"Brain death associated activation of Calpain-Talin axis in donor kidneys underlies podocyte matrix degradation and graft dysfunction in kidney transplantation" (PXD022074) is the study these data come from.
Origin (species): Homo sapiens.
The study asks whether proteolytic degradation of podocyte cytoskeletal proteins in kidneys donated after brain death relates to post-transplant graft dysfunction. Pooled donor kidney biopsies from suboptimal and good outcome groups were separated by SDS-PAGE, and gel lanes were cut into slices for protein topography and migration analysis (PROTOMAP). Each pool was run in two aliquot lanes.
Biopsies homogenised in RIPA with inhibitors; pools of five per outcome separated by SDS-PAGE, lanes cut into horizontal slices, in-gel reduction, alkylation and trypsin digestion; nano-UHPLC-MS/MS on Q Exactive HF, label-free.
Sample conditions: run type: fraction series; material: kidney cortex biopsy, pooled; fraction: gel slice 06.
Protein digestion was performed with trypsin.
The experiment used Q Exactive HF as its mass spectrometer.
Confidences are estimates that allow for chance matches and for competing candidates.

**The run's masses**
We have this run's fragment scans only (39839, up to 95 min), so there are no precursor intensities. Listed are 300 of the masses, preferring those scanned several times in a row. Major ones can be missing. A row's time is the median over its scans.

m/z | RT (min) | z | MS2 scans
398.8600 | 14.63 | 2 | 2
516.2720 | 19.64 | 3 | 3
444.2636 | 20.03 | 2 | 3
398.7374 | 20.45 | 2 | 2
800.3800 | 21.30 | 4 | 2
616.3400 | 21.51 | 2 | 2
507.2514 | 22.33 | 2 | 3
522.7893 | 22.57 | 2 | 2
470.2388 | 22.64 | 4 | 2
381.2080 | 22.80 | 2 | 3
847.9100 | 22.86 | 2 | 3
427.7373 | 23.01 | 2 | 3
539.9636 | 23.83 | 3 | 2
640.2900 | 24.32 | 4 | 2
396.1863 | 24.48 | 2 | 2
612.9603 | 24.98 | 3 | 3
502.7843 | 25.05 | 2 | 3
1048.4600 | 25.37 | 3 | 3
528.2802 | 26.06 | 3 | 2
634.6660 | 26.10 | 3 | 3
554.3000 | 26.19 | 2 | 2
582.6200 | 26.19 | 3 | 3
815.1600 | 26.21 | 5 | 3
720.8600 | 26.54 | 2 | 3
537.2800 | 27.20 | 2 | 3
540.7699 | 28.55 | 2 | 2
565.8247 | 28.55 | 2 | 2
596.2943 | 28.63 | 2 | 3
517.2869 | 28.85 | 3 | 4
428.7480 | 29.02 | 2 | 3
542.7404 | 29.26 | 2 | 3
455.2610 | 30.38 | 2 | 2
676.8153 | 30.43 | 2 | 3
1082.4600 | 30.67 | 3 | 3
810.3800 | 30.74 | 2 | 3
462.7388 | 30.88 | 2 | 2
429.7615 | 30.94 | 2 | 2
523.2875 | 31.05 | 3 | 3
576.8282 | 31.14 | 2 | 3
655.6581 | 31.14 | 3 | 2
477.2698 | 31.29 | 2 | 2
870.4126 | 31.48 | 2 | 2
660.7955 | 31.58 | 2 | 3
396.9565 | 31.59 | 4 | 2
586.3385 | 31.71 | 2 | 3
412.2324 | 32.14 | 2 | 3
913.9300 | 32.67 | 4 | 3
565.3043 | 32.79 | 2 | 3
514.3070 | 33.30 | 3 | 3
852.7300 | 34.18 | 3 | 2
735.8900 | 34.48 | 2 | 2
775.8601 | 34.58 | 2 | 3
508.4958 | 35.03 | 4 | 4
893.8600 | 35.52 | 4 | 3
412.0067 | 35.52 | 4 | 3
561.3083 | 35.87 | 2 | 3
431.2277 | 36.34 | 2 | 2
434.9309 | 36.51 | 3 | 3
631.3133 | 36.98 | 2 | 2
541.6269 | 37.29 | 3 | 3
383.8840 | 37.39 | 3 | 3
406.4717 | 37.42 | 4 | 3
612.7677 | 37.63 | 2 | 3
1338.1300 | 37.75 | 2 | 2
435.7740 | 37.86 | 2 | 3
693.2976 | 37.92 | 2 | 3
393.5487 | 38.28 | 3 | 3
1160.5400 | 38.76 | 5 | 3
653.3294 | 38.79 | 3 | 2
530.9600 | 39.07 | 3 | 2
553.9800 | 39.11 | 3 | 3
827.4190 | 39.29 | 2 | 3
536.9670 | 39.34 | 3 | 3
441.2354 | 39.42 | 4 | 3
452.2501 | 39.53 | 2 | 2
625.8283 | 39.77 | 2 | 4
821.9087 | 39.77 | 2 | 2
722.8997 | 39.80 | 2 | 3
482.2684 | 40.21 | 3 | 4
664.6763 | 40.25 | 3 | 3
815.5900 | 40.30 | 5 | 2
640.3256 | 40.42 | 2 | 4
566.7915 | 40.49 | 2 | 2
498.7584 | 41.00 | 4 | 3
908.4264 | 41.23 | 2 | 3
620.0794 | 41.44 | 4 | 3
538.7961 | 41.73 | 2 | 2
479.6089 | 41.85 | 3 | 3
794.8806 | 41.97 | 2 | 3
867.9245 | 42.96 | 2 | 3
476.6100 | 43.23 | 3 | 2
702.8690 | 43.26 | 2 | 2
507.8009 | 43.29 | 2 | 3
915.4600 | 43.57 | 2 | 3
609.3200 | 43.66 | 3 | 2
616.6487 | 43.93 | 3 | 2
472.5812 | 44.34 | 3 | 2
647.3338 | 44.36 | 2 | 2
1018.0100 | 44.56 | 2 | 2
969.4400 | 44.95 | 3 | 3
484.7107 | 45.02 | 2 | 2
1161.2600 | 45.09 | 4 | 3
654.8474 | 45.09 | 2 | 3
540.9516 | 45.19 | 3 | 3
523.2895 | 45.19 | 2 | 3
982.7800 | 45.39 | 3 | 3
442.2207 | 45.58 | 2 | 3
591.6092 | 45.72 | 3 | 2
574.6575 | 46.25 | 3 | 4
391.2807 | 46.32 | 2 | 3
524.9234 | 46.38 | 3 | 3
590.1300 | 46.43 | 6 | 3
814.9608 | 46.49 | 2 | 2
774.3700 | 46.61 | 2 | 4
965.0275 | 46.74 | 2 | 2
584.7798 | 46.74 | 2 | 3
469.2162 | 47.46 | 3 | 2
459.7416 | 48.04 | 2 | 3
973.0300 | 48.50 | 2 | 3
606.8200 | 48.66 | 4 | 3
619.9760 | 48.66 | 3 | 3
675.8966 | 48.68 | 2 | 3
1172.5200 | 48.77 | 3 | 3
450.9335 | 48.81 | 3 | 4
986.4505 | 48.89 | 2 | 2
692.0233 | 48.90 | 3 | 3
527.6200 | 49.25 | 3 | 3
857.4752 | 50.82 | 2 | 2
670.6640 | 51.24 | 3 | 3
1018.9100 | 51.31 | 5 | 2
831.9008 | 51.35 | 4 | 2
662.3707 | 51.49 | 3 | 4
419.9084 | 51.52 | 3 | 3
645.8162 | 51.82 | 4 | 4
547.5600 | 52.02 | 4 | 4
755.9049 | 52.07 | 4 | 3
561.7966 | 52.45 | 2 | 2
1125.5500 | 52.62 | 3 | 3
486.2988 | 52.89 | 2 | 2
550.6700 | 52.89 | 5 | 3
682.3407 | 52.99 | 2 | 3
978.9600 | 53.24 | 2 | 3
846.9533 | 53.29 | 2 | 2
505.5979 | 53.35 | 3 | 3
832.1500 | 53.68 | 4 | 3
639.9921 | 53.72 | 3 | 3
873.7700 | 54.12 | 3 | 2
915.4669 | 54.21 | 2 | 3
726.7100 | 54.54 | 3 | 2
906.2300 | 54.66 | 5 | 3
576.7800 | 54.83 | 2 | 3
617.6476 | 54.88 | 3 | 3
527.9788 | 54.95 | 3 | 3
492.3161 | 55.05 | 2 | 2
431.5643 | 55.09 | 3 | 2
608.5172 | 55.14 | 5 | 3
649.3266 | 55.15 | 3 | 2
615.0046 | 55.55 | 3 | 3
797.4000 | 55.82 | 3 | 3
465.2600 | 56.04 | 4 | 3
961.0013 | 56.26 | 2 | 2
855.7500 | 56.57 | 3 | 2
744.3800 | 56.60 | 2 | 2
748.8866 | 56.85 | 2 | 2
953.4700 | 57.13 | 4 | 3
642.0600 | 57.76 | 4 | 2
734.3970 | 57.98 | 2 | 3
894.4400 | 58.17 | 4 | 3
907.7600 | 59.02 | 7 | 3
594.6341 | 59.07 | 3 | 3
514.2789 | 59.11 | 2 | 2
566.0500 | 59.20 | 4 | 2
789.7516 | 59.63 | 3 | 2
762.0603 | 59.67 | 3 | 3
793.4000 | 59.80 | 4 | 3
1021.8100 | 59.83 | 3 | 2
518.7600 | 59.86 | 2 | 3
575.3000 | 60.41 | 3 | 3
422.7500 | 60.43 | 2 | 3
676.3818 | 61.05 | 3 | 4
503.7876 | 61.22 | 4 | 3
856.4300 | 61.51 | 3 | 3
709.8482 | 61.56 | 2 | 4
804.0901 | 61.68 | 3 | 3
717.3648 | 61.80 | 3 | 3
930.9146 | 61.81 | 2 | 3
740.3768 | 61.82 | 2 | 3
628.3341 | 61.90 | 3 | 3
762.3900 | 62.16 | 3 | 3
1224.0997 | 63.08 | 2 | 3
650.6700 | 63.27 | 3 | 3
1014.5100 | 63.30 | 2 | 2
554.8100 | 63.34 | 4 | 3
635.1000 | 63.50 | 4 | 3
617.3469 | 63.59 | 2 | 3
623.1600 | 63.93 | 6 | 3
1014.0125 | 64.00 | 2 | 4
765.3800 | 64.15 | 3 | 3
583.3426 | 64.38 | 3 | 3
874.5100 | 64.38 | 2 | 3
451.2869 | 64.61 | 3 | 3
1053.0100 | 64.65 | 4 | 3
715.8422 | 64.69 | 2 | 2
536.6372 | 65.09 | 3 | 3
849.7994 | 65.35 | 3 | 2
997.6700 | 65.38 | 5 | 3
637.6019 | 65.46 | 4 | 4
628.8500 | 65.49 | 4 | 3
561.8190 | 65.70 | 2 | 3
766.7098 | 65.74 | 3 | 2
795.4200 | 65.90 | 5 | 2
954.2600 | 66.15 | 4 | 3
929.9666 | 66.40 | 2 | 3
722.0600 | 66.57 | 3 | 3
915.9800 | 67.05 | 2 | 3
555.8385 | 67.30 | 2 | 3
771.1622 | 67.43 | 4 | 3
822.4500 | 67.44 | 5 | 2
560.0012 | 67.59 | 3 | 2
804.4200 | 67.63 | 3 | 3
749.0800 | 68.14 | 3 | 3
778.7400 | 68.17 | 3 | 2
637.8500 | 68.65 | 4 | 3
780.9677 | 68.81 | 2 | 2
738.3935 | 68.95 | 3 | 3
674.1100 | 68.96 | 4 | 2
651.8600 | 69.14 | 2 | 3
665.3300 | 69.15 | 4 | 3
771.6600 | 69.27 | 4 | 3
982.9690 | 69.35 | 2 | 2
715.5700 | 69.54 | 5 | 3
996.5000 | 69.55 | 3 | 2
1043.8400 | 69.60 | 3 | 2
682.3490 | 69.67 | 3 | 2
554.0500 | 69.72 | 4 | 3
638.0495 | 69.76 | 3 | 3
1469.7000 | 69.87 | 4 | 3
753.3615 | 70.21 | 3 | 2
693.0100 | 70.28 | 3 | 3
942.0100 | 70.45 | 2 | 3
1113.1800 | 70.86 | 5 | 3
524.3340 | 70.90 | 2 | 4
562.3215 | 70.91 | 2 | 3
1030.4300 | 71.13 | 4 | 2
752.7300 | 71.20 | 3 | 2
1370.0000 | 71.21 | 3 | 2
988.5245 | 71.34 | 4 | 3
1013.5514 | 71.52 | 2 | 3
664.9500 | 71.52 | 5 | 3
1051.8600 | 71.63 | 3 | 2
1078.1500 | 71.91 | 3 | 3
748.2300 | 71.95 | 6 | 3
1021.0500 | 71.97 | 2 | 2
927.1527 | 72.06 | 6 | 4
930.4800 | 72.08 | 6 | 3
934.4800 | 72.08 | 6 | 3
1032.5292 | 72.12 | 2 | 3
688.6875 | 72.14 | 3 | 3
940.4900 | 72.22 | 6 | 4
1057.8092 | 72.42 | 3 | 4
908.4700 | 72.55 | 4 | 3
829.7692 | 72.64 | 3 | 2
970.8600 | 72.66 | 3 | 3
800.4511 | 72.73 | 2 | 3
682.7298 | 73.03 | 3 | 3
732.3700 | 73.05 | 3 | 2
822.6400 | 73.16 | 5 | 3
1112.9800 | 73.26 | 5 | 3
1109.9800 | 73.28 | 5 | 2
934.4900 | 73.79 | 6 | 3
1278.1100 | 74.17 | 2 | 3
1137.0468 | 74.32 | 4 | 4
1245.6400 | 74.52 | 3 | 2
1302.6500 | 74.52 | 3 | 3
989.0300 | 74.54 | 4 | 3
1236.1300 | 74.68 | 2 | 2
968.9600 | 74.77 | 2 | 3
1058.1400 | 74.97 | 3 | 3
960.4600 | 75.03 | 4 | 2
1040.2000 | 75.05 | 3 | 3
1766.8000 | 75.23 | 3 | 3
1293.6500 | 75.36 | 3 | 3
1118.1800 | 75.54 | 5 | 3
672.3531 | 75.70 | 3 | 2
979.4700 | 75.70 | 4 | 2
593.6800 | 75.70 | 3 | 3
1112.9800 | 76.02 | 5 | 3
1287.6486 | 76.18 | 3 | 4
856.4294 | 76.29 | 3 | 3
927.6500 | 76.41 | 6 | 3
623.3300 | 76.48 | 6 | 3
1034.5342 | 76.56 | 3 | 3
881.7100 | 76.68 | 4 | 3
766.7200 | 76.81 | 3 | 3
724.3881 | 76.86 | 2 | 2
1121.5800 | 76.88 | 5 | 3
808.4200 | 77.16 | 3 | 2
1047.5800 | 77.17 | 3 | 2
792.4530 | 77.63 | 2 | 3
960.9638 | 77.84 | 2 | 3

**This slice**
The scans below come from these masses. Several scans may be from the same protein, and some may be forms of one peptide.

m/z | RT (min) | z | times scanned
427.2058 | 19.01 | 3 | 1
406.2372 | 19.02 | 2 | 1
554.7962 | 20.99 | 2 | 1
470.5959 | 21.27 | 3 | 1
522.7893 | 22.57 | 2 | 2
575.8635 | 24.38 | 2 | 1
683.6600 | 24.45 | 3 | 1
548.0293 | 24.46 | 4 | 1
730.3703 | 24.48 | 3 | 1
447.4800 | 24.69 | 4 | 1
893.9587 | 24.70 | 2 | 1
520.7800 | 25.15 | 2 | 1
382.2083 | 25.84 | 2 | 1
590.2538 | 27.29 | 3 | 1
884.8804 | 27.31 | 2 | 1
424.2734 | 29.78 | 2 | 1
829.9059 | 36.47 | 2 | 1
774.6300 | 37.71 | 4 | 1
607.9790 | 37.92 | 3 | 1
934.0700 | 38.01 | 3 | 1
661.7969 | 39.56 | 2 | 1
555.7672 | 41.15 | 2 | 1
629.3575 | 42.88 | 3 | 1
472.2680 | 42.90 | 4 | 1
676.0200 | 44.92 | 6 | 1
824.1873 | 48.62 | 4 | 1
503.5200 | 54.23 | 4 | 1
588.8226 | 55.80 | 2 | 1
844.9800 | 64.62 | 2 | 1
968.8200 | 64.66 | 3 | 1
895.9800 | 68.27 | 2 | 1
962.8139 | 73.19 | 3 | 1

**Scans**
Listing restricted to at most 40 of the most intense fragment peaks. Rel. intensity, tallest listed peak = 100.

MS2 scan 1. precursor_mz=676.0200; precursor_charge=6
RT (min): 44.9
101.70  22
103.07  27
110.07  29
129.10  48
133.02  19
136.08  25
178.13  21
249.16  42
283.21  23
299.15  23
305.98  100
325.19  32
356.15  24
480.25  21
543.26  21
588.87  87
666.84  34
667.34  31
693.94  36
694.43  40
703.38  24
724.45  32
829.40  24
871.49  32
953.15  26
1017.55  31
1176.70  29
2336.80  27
Peptide: HTHENVKETAIQTEDSAISESPEEPLPNLKPKPNLR isolated at M+2 (0.50) or HTHEN(deam)VKETAIQTEDSAISESPEEPLPNLKPKPNLR isolated at M+1 (0.05) or anything else (0.45)
Assignments (first sequence): 110.07 [imm(H)]; 325.19 [internal-LPN]; 356.15 [internal-PEE]; 588.87 [y10^2]; 693.94 [y12^2]; 694.43 [y12^2 isotope]; 724.45 [y6]; 829.40 [b7-NH3]; 871.49 [y15^2]; 1176.70 [y10]

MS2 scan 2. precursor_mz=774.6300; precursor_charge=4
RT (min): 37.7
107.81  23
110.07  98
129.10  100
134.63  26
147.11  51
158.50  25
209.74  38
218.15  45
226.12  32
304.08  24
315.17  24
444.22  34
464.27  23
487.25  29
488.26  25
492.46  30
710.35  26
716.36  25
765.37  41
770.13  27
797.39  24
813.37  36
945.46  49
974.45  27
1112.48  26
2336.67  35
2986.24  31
Peptide: ATAAEVLKSQEEAAHTSGQPFHSTGAPGDAK isolated at M+2 (0.55) or anything else (0.45)
Assignments: 110.07 [imm(H)]; 129.10 [y1-H2O]; 147.11 [y1]; 218.15 [y2]; 226.12 [b3-H2O]; 315.17 [b4]; 444.22 [b5]; 487.25 [y5]; 716.36 [y8]; 813.37 [y24^3]; 974.45 [y20-H2O^2]

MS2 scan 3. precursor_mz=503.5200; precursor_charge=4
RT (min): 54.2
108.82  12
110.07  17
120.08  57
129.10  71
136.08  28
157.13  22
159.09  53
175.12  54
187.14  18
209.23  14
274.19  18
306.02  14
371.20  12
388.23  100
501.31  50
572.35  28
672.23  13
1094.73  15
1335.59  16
Peptide: ALKDFWNLHDPTALNVR isolated at M+1 (0.85) or ALKDFWN(deam)LHDPTALNVR (0.05)
Assignments (first sequence): 110.07 [imm(H)]; 120.08 [imm(F)]; 157.13 [a2]; 159.09 [imm(W)]; 175.12 [y1]; 274.19 [y2]; 371.20 [y3-NH3]; 388.23 [y3]; 501.31 [y4]; 572.35 [y5]

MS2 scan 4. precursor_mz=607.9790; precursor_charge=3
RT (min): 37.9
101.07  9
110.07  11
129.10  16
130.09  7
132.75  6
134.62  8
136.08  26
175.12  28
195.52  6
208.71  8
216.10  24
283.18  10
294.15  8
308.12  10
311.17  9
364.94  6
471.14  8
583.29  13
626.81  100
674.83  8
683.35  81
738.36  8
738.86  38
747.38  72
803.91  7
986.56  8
Peptide: AGSLQLSSMSAGNSSLRR (0.90)
Assignments: 101.07 [a2]; 175.12 [y1]; 216.10 [b3]; 311.17 [b4-H2O]; 583.29 [y11^2]; 626.81 [y12^2]; 674.83 [y13-NH3^2]; 683.35 [y13^2]; 738.86 [y14-NH3^2]; 747.38 [y14^2]

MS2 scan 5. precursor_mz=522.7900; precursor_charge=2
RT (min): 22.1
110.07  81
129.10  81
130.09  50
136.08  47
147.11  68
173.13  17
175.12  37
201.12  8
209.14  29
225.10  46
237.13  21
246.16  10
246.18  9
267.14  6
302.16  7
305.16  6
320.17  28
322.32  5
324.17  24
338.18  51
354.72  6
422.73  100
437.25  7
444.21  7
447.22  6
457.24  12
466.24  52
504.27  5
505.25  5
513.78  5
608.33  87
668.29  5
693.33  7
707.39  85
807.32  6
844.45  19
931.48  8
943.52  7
Peptide: ISHVSTSSVK (0.99)
Assignments: 110.07 [imm(H)]; 129.10 [y1-H2O]; 130.09 [y1-NH3]; 147.11 [y1]; 173.13 [a2]; 201.12 [b2]; 209.14 [internal-HV-CO]; 225.10 [internal-SH]; 237.13 [internal-HV]; 246.18 [y2]; 320.17 [b3-H2O]; 324.17 [internal-SHV]; 338.18 [b3]; 422.73 [y8^2]; 437.25 [b4]; 457.24 [y9-H2O^2]; 466.24 [y9^2]; 504.27 [y5-NH3]; 513.78 [parent-H2O^2]; 608.33 [y6]; 707.39 [y7]; 844.45 [y8]; 931.48 [y9]

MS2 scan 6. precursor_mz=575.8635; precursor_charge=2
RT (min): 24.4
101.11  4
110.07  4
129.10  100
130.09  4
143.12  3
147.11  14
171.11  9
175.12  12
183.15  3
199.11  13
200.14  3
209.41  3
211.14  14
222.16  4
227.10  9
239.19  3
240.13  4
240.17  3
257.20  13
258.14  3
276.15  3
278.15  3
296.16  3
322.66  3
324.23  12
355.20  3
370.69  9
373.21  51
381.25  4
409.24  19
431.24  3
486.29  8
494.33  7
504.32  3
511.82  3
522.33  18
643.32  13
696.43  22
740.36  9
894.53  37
Peptide: KKPTPIIPEK (0.99)
Assignments: 101.11 [a1]; 129.10 [y1-H2O]; 130.09 [y1-NH3]; 147.11 [y1]; 239.19 [b2-H2O]; 240.17 [b2-NH3]; 257.20 [b2]; 258.14 [y2-H2O]; 276.15 [y2]; 278.15 [internal-PTP-H2O]; 296.16 [internal-PTP]; 324.23 [internal-PII]; 355.20 [y3-H2O]; 373.21 [y3]; 381.25 [b7-NH3^2]; 409.24 [internal-PTPI]; 486.29 [y4]; 511.82 [y9^2]; 522.33 [internal-PTPII]; 696.43 [y6]; 894.53 [y8]

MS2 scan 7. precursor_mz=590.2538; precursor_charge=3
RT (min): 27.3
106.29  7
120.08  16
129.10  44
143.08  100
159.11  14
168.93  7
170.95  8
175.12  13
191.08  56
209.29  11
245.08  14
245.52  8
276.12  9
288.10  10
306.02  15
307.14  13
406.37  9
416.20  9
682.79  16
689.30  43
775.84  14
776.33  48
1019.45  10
Peptide: SMSVDETDKSPC(cam)EAGR (0.90)
Assignments: 175.12 [y1]; 191.08 [a2]; 245.08 [internal-DE]; 288.10 [b3-H2O]; 682.79 [y12^2]; 689.30 [y6]; 775.84 [y14^2]; 776.33 [y7]; 1019.45 [y9]

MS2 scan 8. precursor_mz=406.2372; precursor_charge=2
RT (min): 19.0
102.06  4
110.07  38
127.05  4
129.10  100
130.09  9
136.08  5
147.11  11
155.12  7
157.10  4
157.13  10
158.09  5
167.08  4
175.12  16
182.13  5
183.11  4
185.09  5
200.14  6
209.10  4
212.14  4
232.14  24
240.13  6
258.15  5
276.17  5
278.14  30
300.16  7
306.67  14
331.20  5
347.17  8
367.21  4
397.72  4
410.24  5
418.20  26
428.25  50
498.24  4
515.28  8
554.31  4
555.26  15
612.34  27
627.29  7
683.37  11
Peptide: KAPSPPSK (0.99)
Assignments: 129.10 [y1-H2O]; 130.09 [y1-NH3]; 147.11 [y1]; 182.13 [b2-H2O]; 183.11 [b2-NH3]; 200.14 [b2]; 258.15 [y5^2]; 306.67 [y6^2]; 331.20 [y3]; 410.24 [y4-H2O]; 428.25 [y4]; 515.28 [y5]; 612.34 [y6]; 683.37 [y7]

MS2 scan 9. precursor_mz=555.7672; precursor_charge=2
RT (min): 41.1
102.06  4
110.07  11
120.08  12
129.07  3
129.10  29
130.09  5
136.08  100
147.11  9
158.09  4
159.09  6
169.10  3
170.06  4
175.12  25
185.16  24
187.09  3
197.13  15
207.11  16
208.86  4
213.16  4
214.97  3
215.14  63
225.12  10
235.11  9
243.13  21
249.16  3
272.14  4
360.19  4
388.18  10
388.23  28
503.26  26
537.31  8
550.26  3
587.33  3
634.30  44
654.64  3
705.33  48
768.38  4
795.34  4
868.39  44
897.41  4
Peptide: ELYAMDVNR (0.99)
Assignments: 102.06 [a1]; 136.08 [imm(Y)]; 158.09 [y1-NH3]; 175.12 [y1]; 207.11 [internal-YA-CO]; 215.14 [a2]; 225.12 [b2-H2O]; 235.11 [internal-YA]; 243.13 [b2]; 272.14 [y2-NH3]; 388.18 [b3-H2O]; 388.23 [y3]; 503.26 [y4]; 634.30 [y5]; 705.33 [y6]; 868.39 [y7]

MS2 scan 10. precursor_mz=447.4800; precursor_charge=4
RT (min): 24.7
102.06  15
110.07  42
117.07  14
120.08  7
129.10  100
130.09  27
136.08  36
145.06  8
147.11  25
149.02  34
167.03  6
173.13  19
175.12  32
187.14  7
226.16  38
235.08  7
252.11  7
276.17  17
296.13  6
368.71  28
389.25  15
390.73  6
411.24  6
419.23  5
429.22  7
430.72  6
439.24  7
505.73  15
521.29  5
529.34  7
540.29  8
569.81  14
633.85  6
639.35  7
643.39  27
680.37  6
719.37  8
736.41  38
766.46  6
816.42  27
Peptide: QDYNPKPKPSNEITR (0.90)
Assignments: 102.06 [imm(E)]; 136.08 [imm(Y)]; 175.12 [y1]; 276.17 [y2]; 389.25 [y3]; 521.29 [y9^2]; 633.85 [y11^2]; 719.37 [y6]; 816.42 [y7]

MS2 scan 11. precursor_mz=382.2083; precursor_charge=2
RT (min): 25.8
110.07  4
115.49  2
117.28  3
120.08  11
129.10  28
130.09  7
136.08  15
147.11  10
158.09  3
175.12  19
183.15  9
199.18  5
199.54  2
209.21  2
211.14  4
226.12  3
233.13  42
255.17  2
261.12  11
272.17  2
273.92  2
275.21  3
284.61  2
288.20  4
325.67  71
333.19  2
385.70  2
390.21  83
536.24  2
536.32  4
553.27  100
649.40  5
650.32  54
Peptide: IPYGGTR (0.99)
Assignments: 136.08 [imm(Y)]; 158.09 [y1-NH3]; 175.12 [y1]; 183.15 [a2]; 211.14 [b2]; 233.13 [internal-PY-CO]; 261.12 [internal-PY]; 325.67 [y6^2]; 333.19 [y3]; 390.21 [y4]; 553.27 [y5]; 650.32 [y6]

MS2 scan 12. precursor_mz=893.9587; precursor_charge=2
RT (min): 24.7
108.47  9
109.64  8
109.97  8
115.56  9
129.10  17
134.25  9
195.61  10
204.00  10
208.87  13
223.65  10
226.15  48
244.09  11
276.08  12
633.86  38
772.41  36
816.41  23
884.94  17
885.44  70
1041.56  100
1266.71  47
Peptide: QDYNPKPKPSNEITR (0.90)
Assignments: 226.15 [internal-PK]; 244.09 [b2]; 633.86 [y11^2]; 772.41 [y13^2]; 816.41 [y7]; 884.94 [parent-H2O^2]; 885.44 [parent-NH3^2]; 1041.56 [y9]; 1266.71 [y11]

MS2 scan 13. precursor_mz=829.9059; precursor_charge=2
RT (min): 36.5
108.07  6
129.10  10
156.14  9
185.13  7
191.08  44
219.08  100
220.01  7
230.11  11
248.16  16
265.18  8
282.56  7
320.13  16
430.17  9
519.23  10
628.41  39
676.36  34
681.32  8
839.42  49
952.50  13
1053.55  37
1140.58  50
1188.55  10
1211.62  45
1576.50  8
Peptide: M(ox)ATQASTLYSNNITK (0.99)
Assignments: 129.10 [y1-H2O]; 191.08 [a2]; 219.08 [b2]; 230.11 [internal-TQ]; 248.16 [y2]; 320.13 [b3]; 430.17 [b4-H2O]; 519.23 [b5]; 676.36 [y6]; 839.42 [y7]; 952.50 [y8]; 1053.55 [y9]; 1140.58 [y10]; 1211.62 [y11]

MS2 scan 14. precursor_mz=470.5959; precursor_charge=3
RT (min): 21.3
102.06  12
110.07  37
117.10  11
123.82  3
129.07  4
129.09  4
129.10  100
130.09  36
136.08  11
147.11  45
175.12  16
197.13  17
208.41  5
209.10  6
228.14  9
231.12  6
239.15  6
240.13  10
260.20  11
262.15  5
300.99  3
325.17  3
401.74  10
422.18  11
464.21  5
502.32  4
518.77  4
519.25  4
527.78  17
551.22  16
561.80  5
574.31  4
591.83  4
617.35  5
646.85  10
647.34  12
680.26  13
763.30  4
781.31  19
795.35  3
Peptide: VQKHDGKDEIIK (0.99)
Assignments: 102.06 [imm(E)]; 110.07 [imm(H)]; 129.10 [y1-H2O]; 130.09 [y1-NH3]; 147.11 [y1]; 228.14 [b2]; 260.20 [y2]; 401.74 [y7^2]; 502.32 [y4]; 518.77 [y9-H2O^2]; 519.25 [b9^2]; 527.78 [y9^2]; 591.83 [y10^2]; 617.35 [y5]; 646.85 [y11-H2O^2]; 647.34 [y11-NH3^2]

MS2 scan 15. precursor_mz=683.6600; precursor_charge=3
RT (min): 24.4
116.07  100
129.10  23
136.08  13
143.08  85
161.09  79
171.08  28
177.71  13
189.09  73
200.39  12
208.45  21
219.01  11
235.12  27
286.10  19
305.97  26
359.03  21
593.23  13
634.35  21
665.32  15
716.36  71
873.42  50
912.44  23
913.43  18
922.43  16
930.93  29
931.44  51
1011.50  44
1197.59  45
Peptide: STDGQEPHSVVYDTSNGKK (0.90)
Assignments: 129.10 [y1-H2O]; 136.08 [imm(Y)]; 161.09 [a2]; 171.08 [b2-H2O]; 189.09 [b2]; 235.12 [internal-PH]; 286.10 [b3-H2O]; 634.35 [y6]; 716.36 [y13^2]; 873.42 [y16^2]; 912.44 [y8]; 922.43 [y17-NH3^2]; 930.93 [y17^2]; 931.44 [y17^2 isotope]; 1011.50 [y9]; 1197.59 [y11]

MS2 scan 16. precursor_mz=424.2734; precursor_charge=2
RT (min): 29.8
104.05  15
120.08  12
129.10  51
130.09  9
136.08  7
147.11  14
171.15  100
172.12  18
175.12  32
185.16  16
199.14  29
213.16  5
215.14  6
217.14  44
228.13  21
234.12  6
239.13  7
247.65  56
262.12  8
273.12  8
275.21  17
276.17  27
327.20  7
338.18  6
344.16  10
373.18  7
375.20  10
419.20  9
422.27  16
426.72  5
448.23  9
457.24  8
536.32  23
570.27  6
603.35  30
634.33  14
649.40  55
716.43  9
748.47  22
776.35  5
Peptide: VVINFKK (0.99)
Assignments: 120.08 [imm(F)]; 129.10 [y1-H2O]; 130.09 [y1-NH3]; 147.11 [y1]; 171.15 [a2]; 199.14 [b2]; 275.21 [y2]; 327.20 [internal-VIN]; 375.20 [internal-INF]; 422.27 [y3]; 536.32 [y4]; 649.40 [y5]; 748.47 [y6]

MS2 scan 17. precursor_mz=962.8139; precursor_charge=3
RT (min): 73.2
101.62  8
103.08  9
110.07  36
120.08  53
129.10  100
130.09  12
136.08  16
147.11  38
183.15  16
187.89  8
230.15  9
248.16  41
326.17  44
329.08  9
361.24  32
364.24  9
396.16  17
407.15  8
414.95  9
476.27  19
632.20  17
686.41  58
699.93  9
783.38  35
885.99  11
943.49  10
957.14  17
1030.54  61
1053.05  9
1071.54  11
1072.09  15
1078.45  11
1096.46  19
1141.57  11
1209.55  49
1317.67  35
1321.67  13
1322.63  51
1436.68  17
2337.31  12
Peptide: C(pyrocam)EFDPLHTLLLKDYQSQEPLDLTK (0.70) or anything else (0.30)
Assignments: 110.07 [imm(H)]; 120.08 [imm(F)]; 129.10 [y1-H2O]; 130.09 [y1-NH3]; 136.08 [imm(Y)]; 147.11 [y1]; 230.15 [y2-H2O]; 248.16 [y2]; 326.17 [internal-DPL]; 361.24 [y3]; 407.15 [internal-DYQ]; 476.27 [y4]; 632.20 [b5]; 686.41 [y6]; 783.38 [b13^2]; 957.14 [parent-NH3^3]; 1030.54 [y9]; 1078.45 [b9-H2O]; 1096.46 [b9]; 1141.57 [y10-NH3]; 1209.55 [b10]; 1321.67 [y11]; 1322.63 [b11]; 1436.68 [y12]

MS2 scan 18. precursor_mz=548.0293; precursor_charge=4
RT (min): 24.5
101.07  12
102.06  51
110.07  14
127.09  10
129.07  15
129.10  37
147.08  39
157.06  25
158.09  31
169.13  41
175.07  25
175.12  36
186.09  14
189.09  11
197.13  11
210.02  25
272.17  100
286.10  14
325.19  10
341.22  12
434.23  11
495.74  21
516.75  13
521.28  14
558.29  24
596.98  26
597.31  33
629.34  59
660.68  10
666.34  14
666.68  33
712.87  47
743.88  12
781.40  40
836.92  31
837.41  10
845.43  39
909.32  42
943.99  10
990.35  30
Peptide: SSEPVQHEESIRKPSPEPR (0.90)
Assignments: 101.07 [imm(Q)]; 102.06 [imm(E)]; 110.07 [imm(H)]; 147.08 [a2]; 157.06 [b2-H2O]; 158.09 [y1-NH3]; 169.13 [internal-PV-CO]; 175.07 [b2]; 175.12 [y1]; 197.13 [internal-PV]; 272.17 [y2]; 286.10 [b3-H2O]; 325.19 [internal-PVQ]; 521.28 [y13^3]; 596.98 [y15^3]; 629.34 [y16^3]; 712.87 [y12^2]; 781.40 [y13^2]; 836.92 [y14-NH3^2]; 837.41 [b15-H2O^2]; 845.43 [y14^2]

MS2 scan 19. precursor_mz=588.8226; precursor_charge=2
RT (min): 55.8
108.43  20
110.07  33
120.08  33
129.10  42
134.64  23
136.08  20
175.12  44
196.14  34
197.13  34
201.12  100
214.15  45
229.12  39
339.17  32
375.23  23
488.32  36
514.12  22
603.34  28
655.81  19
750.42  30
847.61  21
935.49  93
Peptide: QLNAFDISLR (0.99)
Assignments: 120.08 [imm(F)]; 175.12 [y1]; 201.12 [internal-IS]; 214.15 [a2]; 229.12 [internal-DI]; 339.17 [b3-NH3]; 375.23 [y3]; 488.32 [y4]; 603.34 [y5]; 750.42 [y6]; 935.49 [y8]

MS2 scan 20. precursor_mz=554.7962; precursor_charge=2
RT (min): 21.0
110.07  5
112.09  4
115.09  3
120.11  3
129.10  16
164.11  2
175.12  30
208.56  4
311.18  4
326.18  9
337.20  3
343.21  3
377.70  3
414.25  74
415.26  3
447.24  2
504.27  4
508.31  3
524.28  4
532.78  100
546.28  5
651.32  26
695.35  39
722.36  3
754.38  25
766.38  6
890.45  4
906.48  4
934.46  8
Peptide: TPRPQDAPAR (0.99)
Assignments: 112.09 [imm(R-NH3)]; 175.12 [y1]; 326.18 [y3-NH3]; 337.20 [b3-H2O]; 343.21 [y3]; 377.70 [y7^2]; 414.25 [y4]; 447.24 [y8-NH3^2]; 504.27 [y9^2]; 546.28 [parent-NH3^2]; 695.35 [b6]; 754.38 [y7]; 766.38 [b7]; 906.48 [a9]; 934.46 [b9]

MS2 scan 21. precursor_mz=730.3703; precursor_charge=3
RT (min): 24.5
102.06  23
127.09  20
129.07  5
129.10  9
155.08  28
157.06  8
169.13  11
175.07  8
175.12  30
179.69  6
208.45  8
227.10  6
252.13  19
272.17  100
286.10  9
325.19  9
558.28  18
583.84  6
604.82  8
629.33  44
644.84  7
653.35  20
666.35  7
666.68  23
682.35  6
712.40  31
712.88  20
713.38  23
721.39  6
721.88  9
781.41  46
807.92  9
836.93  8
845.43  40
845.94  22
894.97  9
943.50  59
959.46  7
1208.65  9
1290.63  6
The same neutral mass as scan 18, at another charge and at about the same time. The peaks in common include that scan's b2, y1, y2, y12^2, y13^2, y14^2 and y16^3.
Peptide: SSEPVQHEESIRKPSPEPR (0.99)
Assignments: 102.06 [imm(E)]; 157.06 [b2-H2O]; 175.07 [b2]; 175.12 [y1]; 227.10 [internal-EP]; 272.17 [y2]; 286.10 [b3-H2O]; 325.19 [internal-PVQ]; 583.84 [y10^2]; 629.33 [y16^3]; 682.35 [y6]; 712.88 [y12^2]; 713.38 [y12^2 isotope]; 781.41 [y13^2]; 836.93 [y14-NH3^2]; 845.43 [y14^2]; 894.97 [y15^2]; 943.50 [y16^2]; 959.46 [b17^2]

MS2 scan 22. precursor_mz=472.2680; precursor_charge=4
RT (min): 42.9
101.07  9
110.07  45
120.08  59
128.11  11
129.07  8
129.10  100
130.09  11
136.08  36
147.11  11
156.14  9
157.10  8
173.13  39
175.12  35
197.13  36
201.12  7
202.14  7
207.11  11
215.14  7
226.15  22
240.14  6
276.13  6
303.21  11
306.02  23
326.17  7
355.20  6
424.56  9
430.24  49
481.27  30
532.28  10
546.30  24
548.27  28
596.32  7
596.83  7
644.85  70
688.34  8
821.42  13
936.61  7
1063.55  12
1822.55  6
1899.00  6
Peptide: QLTVGVPKEIFQNEKR (0.90)
Assignments: 101.07 [a1]; 120.08 [imm(F)]; 129.10 [internal-VG-CO]; 157.10 [internal-VG]; 173.13 [internal-TV-CO]; 175.12 [y1]; 197.13 [internal-VP]; 201.12 [internal-TV]; 215.14 [internal-LT]; 226.15 [internal-PK]; 303.21 [y2]; 326.17 [b3-NH3]; 355.20 [internal-PKE]; 430.24 [y10^3]; 481.27 [b5-H2O]; 532.28 [y8^2]; 546.30 [y4]; 596.32 [y9^2]; 644.85 [y10^2]; 821.42 [y6]; 1063.55 [y8]

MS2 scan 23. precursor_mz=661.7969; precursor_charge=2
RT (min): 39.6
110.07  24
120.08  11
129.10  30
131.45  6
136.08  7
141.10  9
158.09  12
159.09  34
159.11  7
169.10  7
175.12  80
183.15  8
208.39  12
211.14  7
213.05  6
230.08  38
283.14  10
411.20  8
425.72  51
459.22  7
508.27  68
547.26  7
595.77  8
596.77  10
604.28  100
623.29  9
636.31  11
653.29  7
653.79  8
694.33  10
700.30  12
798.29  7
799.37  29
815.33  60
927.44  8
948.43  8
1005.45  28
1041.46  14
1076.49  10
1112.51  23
Peptide: DNAGDRADFWR (0.99)
Assignments: 120.08 [imm(F)]; 158.09 [y1-NH3]; 159.09 [imm(W)]; 175.12 [y1]; 213.05 [b2-NH3]; 230.08 [b2]; 425.72 [y6^2]; 508.27 [y3]; 547.26 [y9^2]; 595.77 [y10-NH3^2]; 604.28 [y10^2]; 623.29 [y4]; 653.29 [parent-NH3^2]; 653.79 [parent-NH3^2 isotope]; 694.33 [y5]; 700.30 [b7]; 798.29 [b8-NH3]; 815.33 [b8]; 948.43 [y7-NH3]; 1005.45 [y8-NH3]; 1076.49 [y9-NH3]

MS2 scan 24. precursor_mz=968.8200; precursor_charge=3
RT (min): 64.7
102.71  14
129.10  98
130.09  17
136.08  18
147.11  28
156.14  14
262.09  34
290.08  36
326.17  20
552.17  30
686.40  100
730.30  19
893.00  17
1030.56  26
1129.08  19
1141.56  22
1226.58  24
Peptide: C(cam)EFDPLHTLLLKDYQSQEPLDLTK isolated at M+1 (0.80) or C(cam)EFDPLHTLLLKDYQ(deam)SQEPLDLTK (0.05) or C(cam)EFDPLHTLLLKDYQSQ(deam)EPLDLTK (0.05)
Assignments (first sequence): 129.10 [y1-H2O]; 130.09 [y1-NH3]; 136.08 [imm(Y)]; 147.11 [y1]; 262.09 [a2]; 290.08 [b2]; 326.17 [internal-DPL]; 552.17 [b4]; 686.40 [y6]; 1030.56 [y9]; 1141.56 [y10-NH3]; 1226.58 [b10]

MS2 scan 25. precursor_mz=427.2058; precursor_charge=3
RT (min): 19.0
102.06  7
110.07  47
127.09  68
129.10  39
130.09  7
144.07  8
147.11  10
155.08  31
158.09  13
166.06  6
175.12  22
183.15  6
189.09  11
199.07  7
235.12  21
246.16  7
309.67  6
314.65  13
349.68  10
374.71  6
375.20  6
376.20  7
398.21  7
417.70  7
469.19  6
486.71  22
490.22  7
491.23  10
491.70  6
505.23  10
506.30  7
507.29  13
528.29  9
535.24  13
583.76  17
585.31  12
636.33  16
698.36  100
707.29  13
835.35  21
Peptide: IPPHQSDENSR (0.99)
Assignments: 102.06 [imm(E)]; 110.07 [imm(H)]; 158.09 [y1-NH3]; 175.12 [y1]; 183.15 [a2]; 376.20 [y3]; 486.71 [y8^2]; 535.24 [y9^2]; 583.76 [y10^2]; 707.29 [y6]; 835.35 [y7]

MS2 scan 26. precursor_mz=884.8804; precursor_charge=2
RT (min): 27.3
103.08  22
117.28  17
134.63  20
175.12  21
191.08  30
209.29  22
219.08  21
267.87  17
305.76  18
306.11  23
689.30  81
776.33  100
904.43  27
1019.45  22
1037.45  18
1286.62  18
The same neutral mass as scan 7, at another charge and at about the same time. The peaks in common include scan 7's y1, y6, y7 and y9.
Peptide: SMSVDETDKSPC(cam)EAGR (0.90)
Assignments: 175.12 [y1]; 191.08 [a2]; 219.08 [b2]; 306.11 [b3]; 689.30 [y6]; 776.33 [y7]; 904.43 [y8]; 1019.45 [y9]

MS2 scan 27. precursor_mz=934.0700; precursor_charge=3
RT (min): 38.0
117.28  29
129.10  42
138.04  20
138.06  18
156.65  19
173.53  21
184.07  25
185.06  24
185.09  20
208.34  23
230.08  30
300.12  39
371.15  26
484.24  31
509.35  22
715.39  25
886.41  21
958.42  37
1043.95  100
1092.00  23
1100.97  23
Peptide: NDPDSALGNGSGEFSQNSMEEKQETK isolated at M+1 (0.40) or NDPDSALGN(deam)GSGEFSQNSMEEKQETK (0.15) or anything else (0.45)
Assignments (first sequence): 129.10 [y1-H2O]; 230.08 [b2]; 300.12 [internal-PDS]; 371.15 [internal-PDSA]; 484.24 [internal-PDSAL]; 886.41 [y15^2]; 958.42 [y17^2]; 1043.95 [y19^2]; 1092.00 [y20-NH3^2]

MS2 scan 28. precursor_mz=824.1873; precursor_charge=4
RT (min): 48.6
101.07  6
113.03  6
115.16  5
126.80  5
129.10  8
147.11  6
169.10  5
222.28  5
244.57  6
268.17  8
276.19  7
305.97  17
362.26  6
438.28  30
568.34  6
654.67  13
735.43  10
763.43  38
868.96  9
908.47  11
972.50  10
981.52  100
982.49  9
Peptide: RAPLPPMPASQSVPQDLAHIQERPASC(cam)IVK (0.60) or anything else (0.40)
Assignments: 101.07 [imm(Q)]; 129.10 [y1-H2O]; 147.11 [y1]; 169.10 [internal-AP]; 268.17 [b5^2]; 438.28 [b4]; 654.67 [y17^3]; 735.43 [a7]; 763.43 [b7]; 868.96 [y15^2]; 972.50 [y17-H2O^2]; 981.52 [y17^2]

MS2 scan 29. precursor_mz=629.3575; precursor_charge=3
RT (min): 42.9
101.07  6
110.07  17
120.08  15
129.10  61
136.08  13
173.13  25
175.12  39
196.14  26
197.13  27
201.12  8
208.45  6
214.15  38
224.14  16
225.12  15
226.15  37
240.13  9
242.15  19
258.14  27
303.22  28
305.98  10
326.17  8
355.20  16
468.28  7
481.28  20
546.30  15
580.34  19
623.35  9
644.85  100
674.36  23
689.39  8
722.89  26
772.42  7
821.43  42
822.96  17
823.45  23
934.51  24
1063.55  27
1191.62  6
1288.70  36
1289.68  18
The same neutral mass as scan 22, at another charge and at about the same time. Recurring here: scan 22's y1, y2, y4, y6, y8 and y10^2.
Peptide: QLTVGVPKEIFQNEKR (0.99)
Assignments: 101.07 [a1]; 120.08 [imm(F)]; 173.13 [internal-TV-CO]; 175.12 [y1]; 197.13 [internal-VP]; 201.12 [internal-TV]; 214.15 [a2]; 224.14 [b2-H2O]; 225.12 [b2-NH3]; 226.15 [internal-PK]; 240.13 [internal-KE-H2O]; 242.15 [b2]; 258.14 [internal-KE]; 303.22 [y2]; 326.17 [b3-NH3]; 355.20 [internal-PKE]; 468.28 [internal-PKEI]; 481.28 [b5-H2O]; 546.30 [y4]; 580.34 [b6-H2O]; 623.35 [parent-H2O^3]; 644.85 [y10^2]; 674.36 [y5]; 722.89 [y12^2]; 772.42 [y13^2]; 821.43 [y6]; 822.96 [y14^2]; 823.45 [y14^2 isotope]; 934.51 [y7]; 1063.55 [y8]; 1288.70 [y10]

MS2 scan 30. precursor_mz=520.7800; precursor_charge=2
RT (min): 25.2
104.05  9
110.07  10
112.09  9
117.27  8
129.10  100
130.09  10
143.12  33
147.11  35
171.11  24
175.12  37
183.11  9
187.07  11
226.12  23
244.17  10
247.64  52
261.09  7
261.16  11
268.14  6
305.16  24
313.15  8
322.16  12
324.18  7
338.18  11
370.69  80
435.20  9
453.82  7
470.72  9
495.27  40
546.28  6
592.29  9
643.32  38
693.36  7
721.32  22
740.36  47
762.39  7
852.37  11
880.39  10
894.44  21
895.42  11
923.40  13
Peptide: (pyro)-QRLNPTSNK (0.99)
Assignments: 112.09 [imm(R-NH3)]; 129.10 [y1-H2O]; 130.09 [y1-NH3]; 147.11 [y1]; 261.16 [y2]; 268.14 [b2]; 322.16 [y6-NH3^2]; 338.18 [b6-H2O^2]; 495.27 [b4]; 546.28 [y5]; 693.36 [b6]; 762.39 [b7-H2O]; 894.44 [b8]

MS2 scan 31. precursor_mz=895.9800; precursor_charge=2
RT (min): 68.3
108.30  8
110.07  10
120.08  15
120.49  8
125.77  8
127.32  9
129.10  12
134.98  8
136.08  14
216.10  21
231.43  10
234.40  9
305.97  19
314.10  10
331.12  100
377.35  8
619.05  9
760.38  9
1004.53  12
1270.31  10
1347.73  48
Peptide: SQDIPFVSTDIINTLK (0.60) or anything else (0.40)
Assignments: 120.08 [imm(F)]; 129.10 [y1-H2O]; 216.10 [b2]; 314.10 [b3-NH3]; 331.12 [b3]; 1347.73 [y12]

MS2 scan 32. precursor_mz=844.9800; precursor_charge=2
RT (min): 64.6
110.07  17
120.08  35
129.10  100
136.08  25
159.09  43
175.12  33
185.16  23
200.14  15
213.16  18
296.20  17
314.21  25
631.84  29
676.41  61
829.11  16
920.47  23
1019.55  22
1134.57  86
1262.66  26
Peptide: LVTLKDVEDGAFLLR (0.99)
Assignments: 120.08 [imm(F)]; 175.12 [y1]; 185.16 [a2]; 213.16 [b2]; 296.20 [b3-H2O]; 314.21 [b3]; 631.84 [y11^2]; 676.41 [y6]; 920.47 [y8]; 1019.55 [y9]; 1134.57 [y10]; 1262.66 [y11]

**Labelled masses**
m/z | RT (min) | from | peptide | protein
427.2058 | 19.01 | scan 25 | IPPHQSDENSR | COBLL1
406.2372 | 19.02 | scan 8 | KAPSPPSK | COBLL1
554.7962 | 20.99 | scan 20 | TPRPQDAPAR | COBLL1
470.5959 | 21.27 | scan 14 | VQKHDGKDEIIK | CYFIP1
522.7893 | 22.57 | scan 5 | ISHVSTSSVK | INPPL1
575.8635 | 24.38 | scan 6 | KKPTPIIPEK | COBLL1
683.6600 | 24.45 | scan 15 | STDGQEPHSVVYDTSNGKK | COBLL1
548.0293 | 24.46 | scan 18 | SSEPVQHEESIRKPSPEPR | TJP2
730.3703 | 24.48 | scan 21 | SSEPVQHEESIRKPSPEPR | TJP2
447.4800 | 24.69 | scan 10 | QDYNPKPKPSNEITR | COBLL1
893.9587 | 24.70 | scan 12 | QDYNPKPKPSNEITR | COBLL1
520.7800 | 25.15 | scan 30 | (pyro)-QRLNPTSNK | TJP2
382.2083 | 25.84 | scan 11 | IPYGGTR | KIAA1217
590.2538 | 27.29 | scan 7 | SMSVDETDKSPC(cam)EAGR | COBLL1
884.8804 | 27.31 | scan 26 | SMSVDETDKSPC(cam)EAGR | COBLL1
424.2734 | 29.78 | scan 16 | VVINFKK | COBLL1
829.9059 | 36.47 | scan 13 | M(ox)ATQASTLYSNNITK | NNT
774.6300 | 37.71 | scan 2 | ATAAEVLKSQEEAAHTSGQPFHSTGAPGDAK isolated at M+2 (uncertain) | KIAA1217, if the peptide is right
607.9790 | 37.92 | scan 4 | AGSLQLSSMSAGNSSLRR | COBLL1
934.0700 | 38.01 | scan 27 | NDPDSALGNGSGEFSQNSMEEKQETK isolated at M+1 (only a guess) | COBLL1, if the peptide is right
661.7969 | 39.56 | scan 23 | DNAGDRADFWR | TJP2
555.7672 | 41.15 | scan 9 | ELYAMDVNR | COBLL1
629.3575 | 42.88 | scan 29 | QLTVGVPKEIFQNEKR | NNT
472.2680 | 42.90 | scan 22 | QLTVGVPKEIFQNEKR | NNT
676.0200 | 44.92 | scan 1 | HTHENVKETAIQTEDSAISESPEEPLPNLKPKPNLR isolated at M+2 (uncertain) | COBLL1, if the peptide is right
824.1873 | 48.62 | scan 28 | RAPLPPMPASQSVPQDLAHIQERPASC(cam)IVK (uncertain) | COBLL1, if the peptide is right
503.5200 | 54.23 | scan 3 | ALKDFWNLHDPTALNVR isolated at M+1 | CASKIN2
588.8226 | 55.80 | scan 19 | QLNAFDISLR | INPPL1
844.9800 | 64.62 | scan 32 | LVTLKDVEDGAFLLR | KIAA1217
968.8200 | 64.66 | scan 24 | C(cam)EFDPLHTLLLKDYQSQEPLDLTK isolated at M+1 (uncertain) | COBLL1
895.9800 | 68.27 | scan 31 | SQDIPFVSTDIINTLK (uncertain) | COBLL1, if the peptide is right
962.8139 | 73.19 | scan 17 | C(pyrocam)EFDPLHTLLLKDYQSQEPLDLTK (uncertain) | COBLL1, if the peptide is right

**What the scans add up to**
- Scans 4, 6, 7, 8, 9, 10, 12, 15, 16, 20, 24, 25 and 26: 11 peptides of Cordon-bleu protein-like 1 (COBLL1, Q53SF7). These scans cover residues 5-14, 136-145, 149-155, 180-203, 212-220, 324-339, 342-359, 363-381, 483-501 and 709-723 of its 1128 residues. Scans 1, 17, 27, 28 and 31 may belong here too.
- Scans 5 and 19: 2 peptides of Phosphatidylinositol 3,4,5-trisphosphate 5-phosphatase 2 (INPPL1, O15357). These scans cover residues 522-531 and 589-598 of its 1258 residues.
- Scans 11 and 32: 2 peptides of Sickle tail protein homolog (KIAA1217, Q5T5P2). These scans cover residues 330-336 and 745-759 of its 1943 residues. Scan 2 may belong here too.
- Scans 13, 22 and 29: 2 peptides of NAD(P) transhydrogenase, mitochondrial (NNT, Q13423). These scans cover residues 56-71 and 380-394 of its 1086 residues.
- Scans 18, 21, 23 and 30: 3 peptides of Tight junction protein 2 (TJP2, Q9UDY2). These scans cover residues 677-687, 826-834 and 952-970 of its 1190 residues.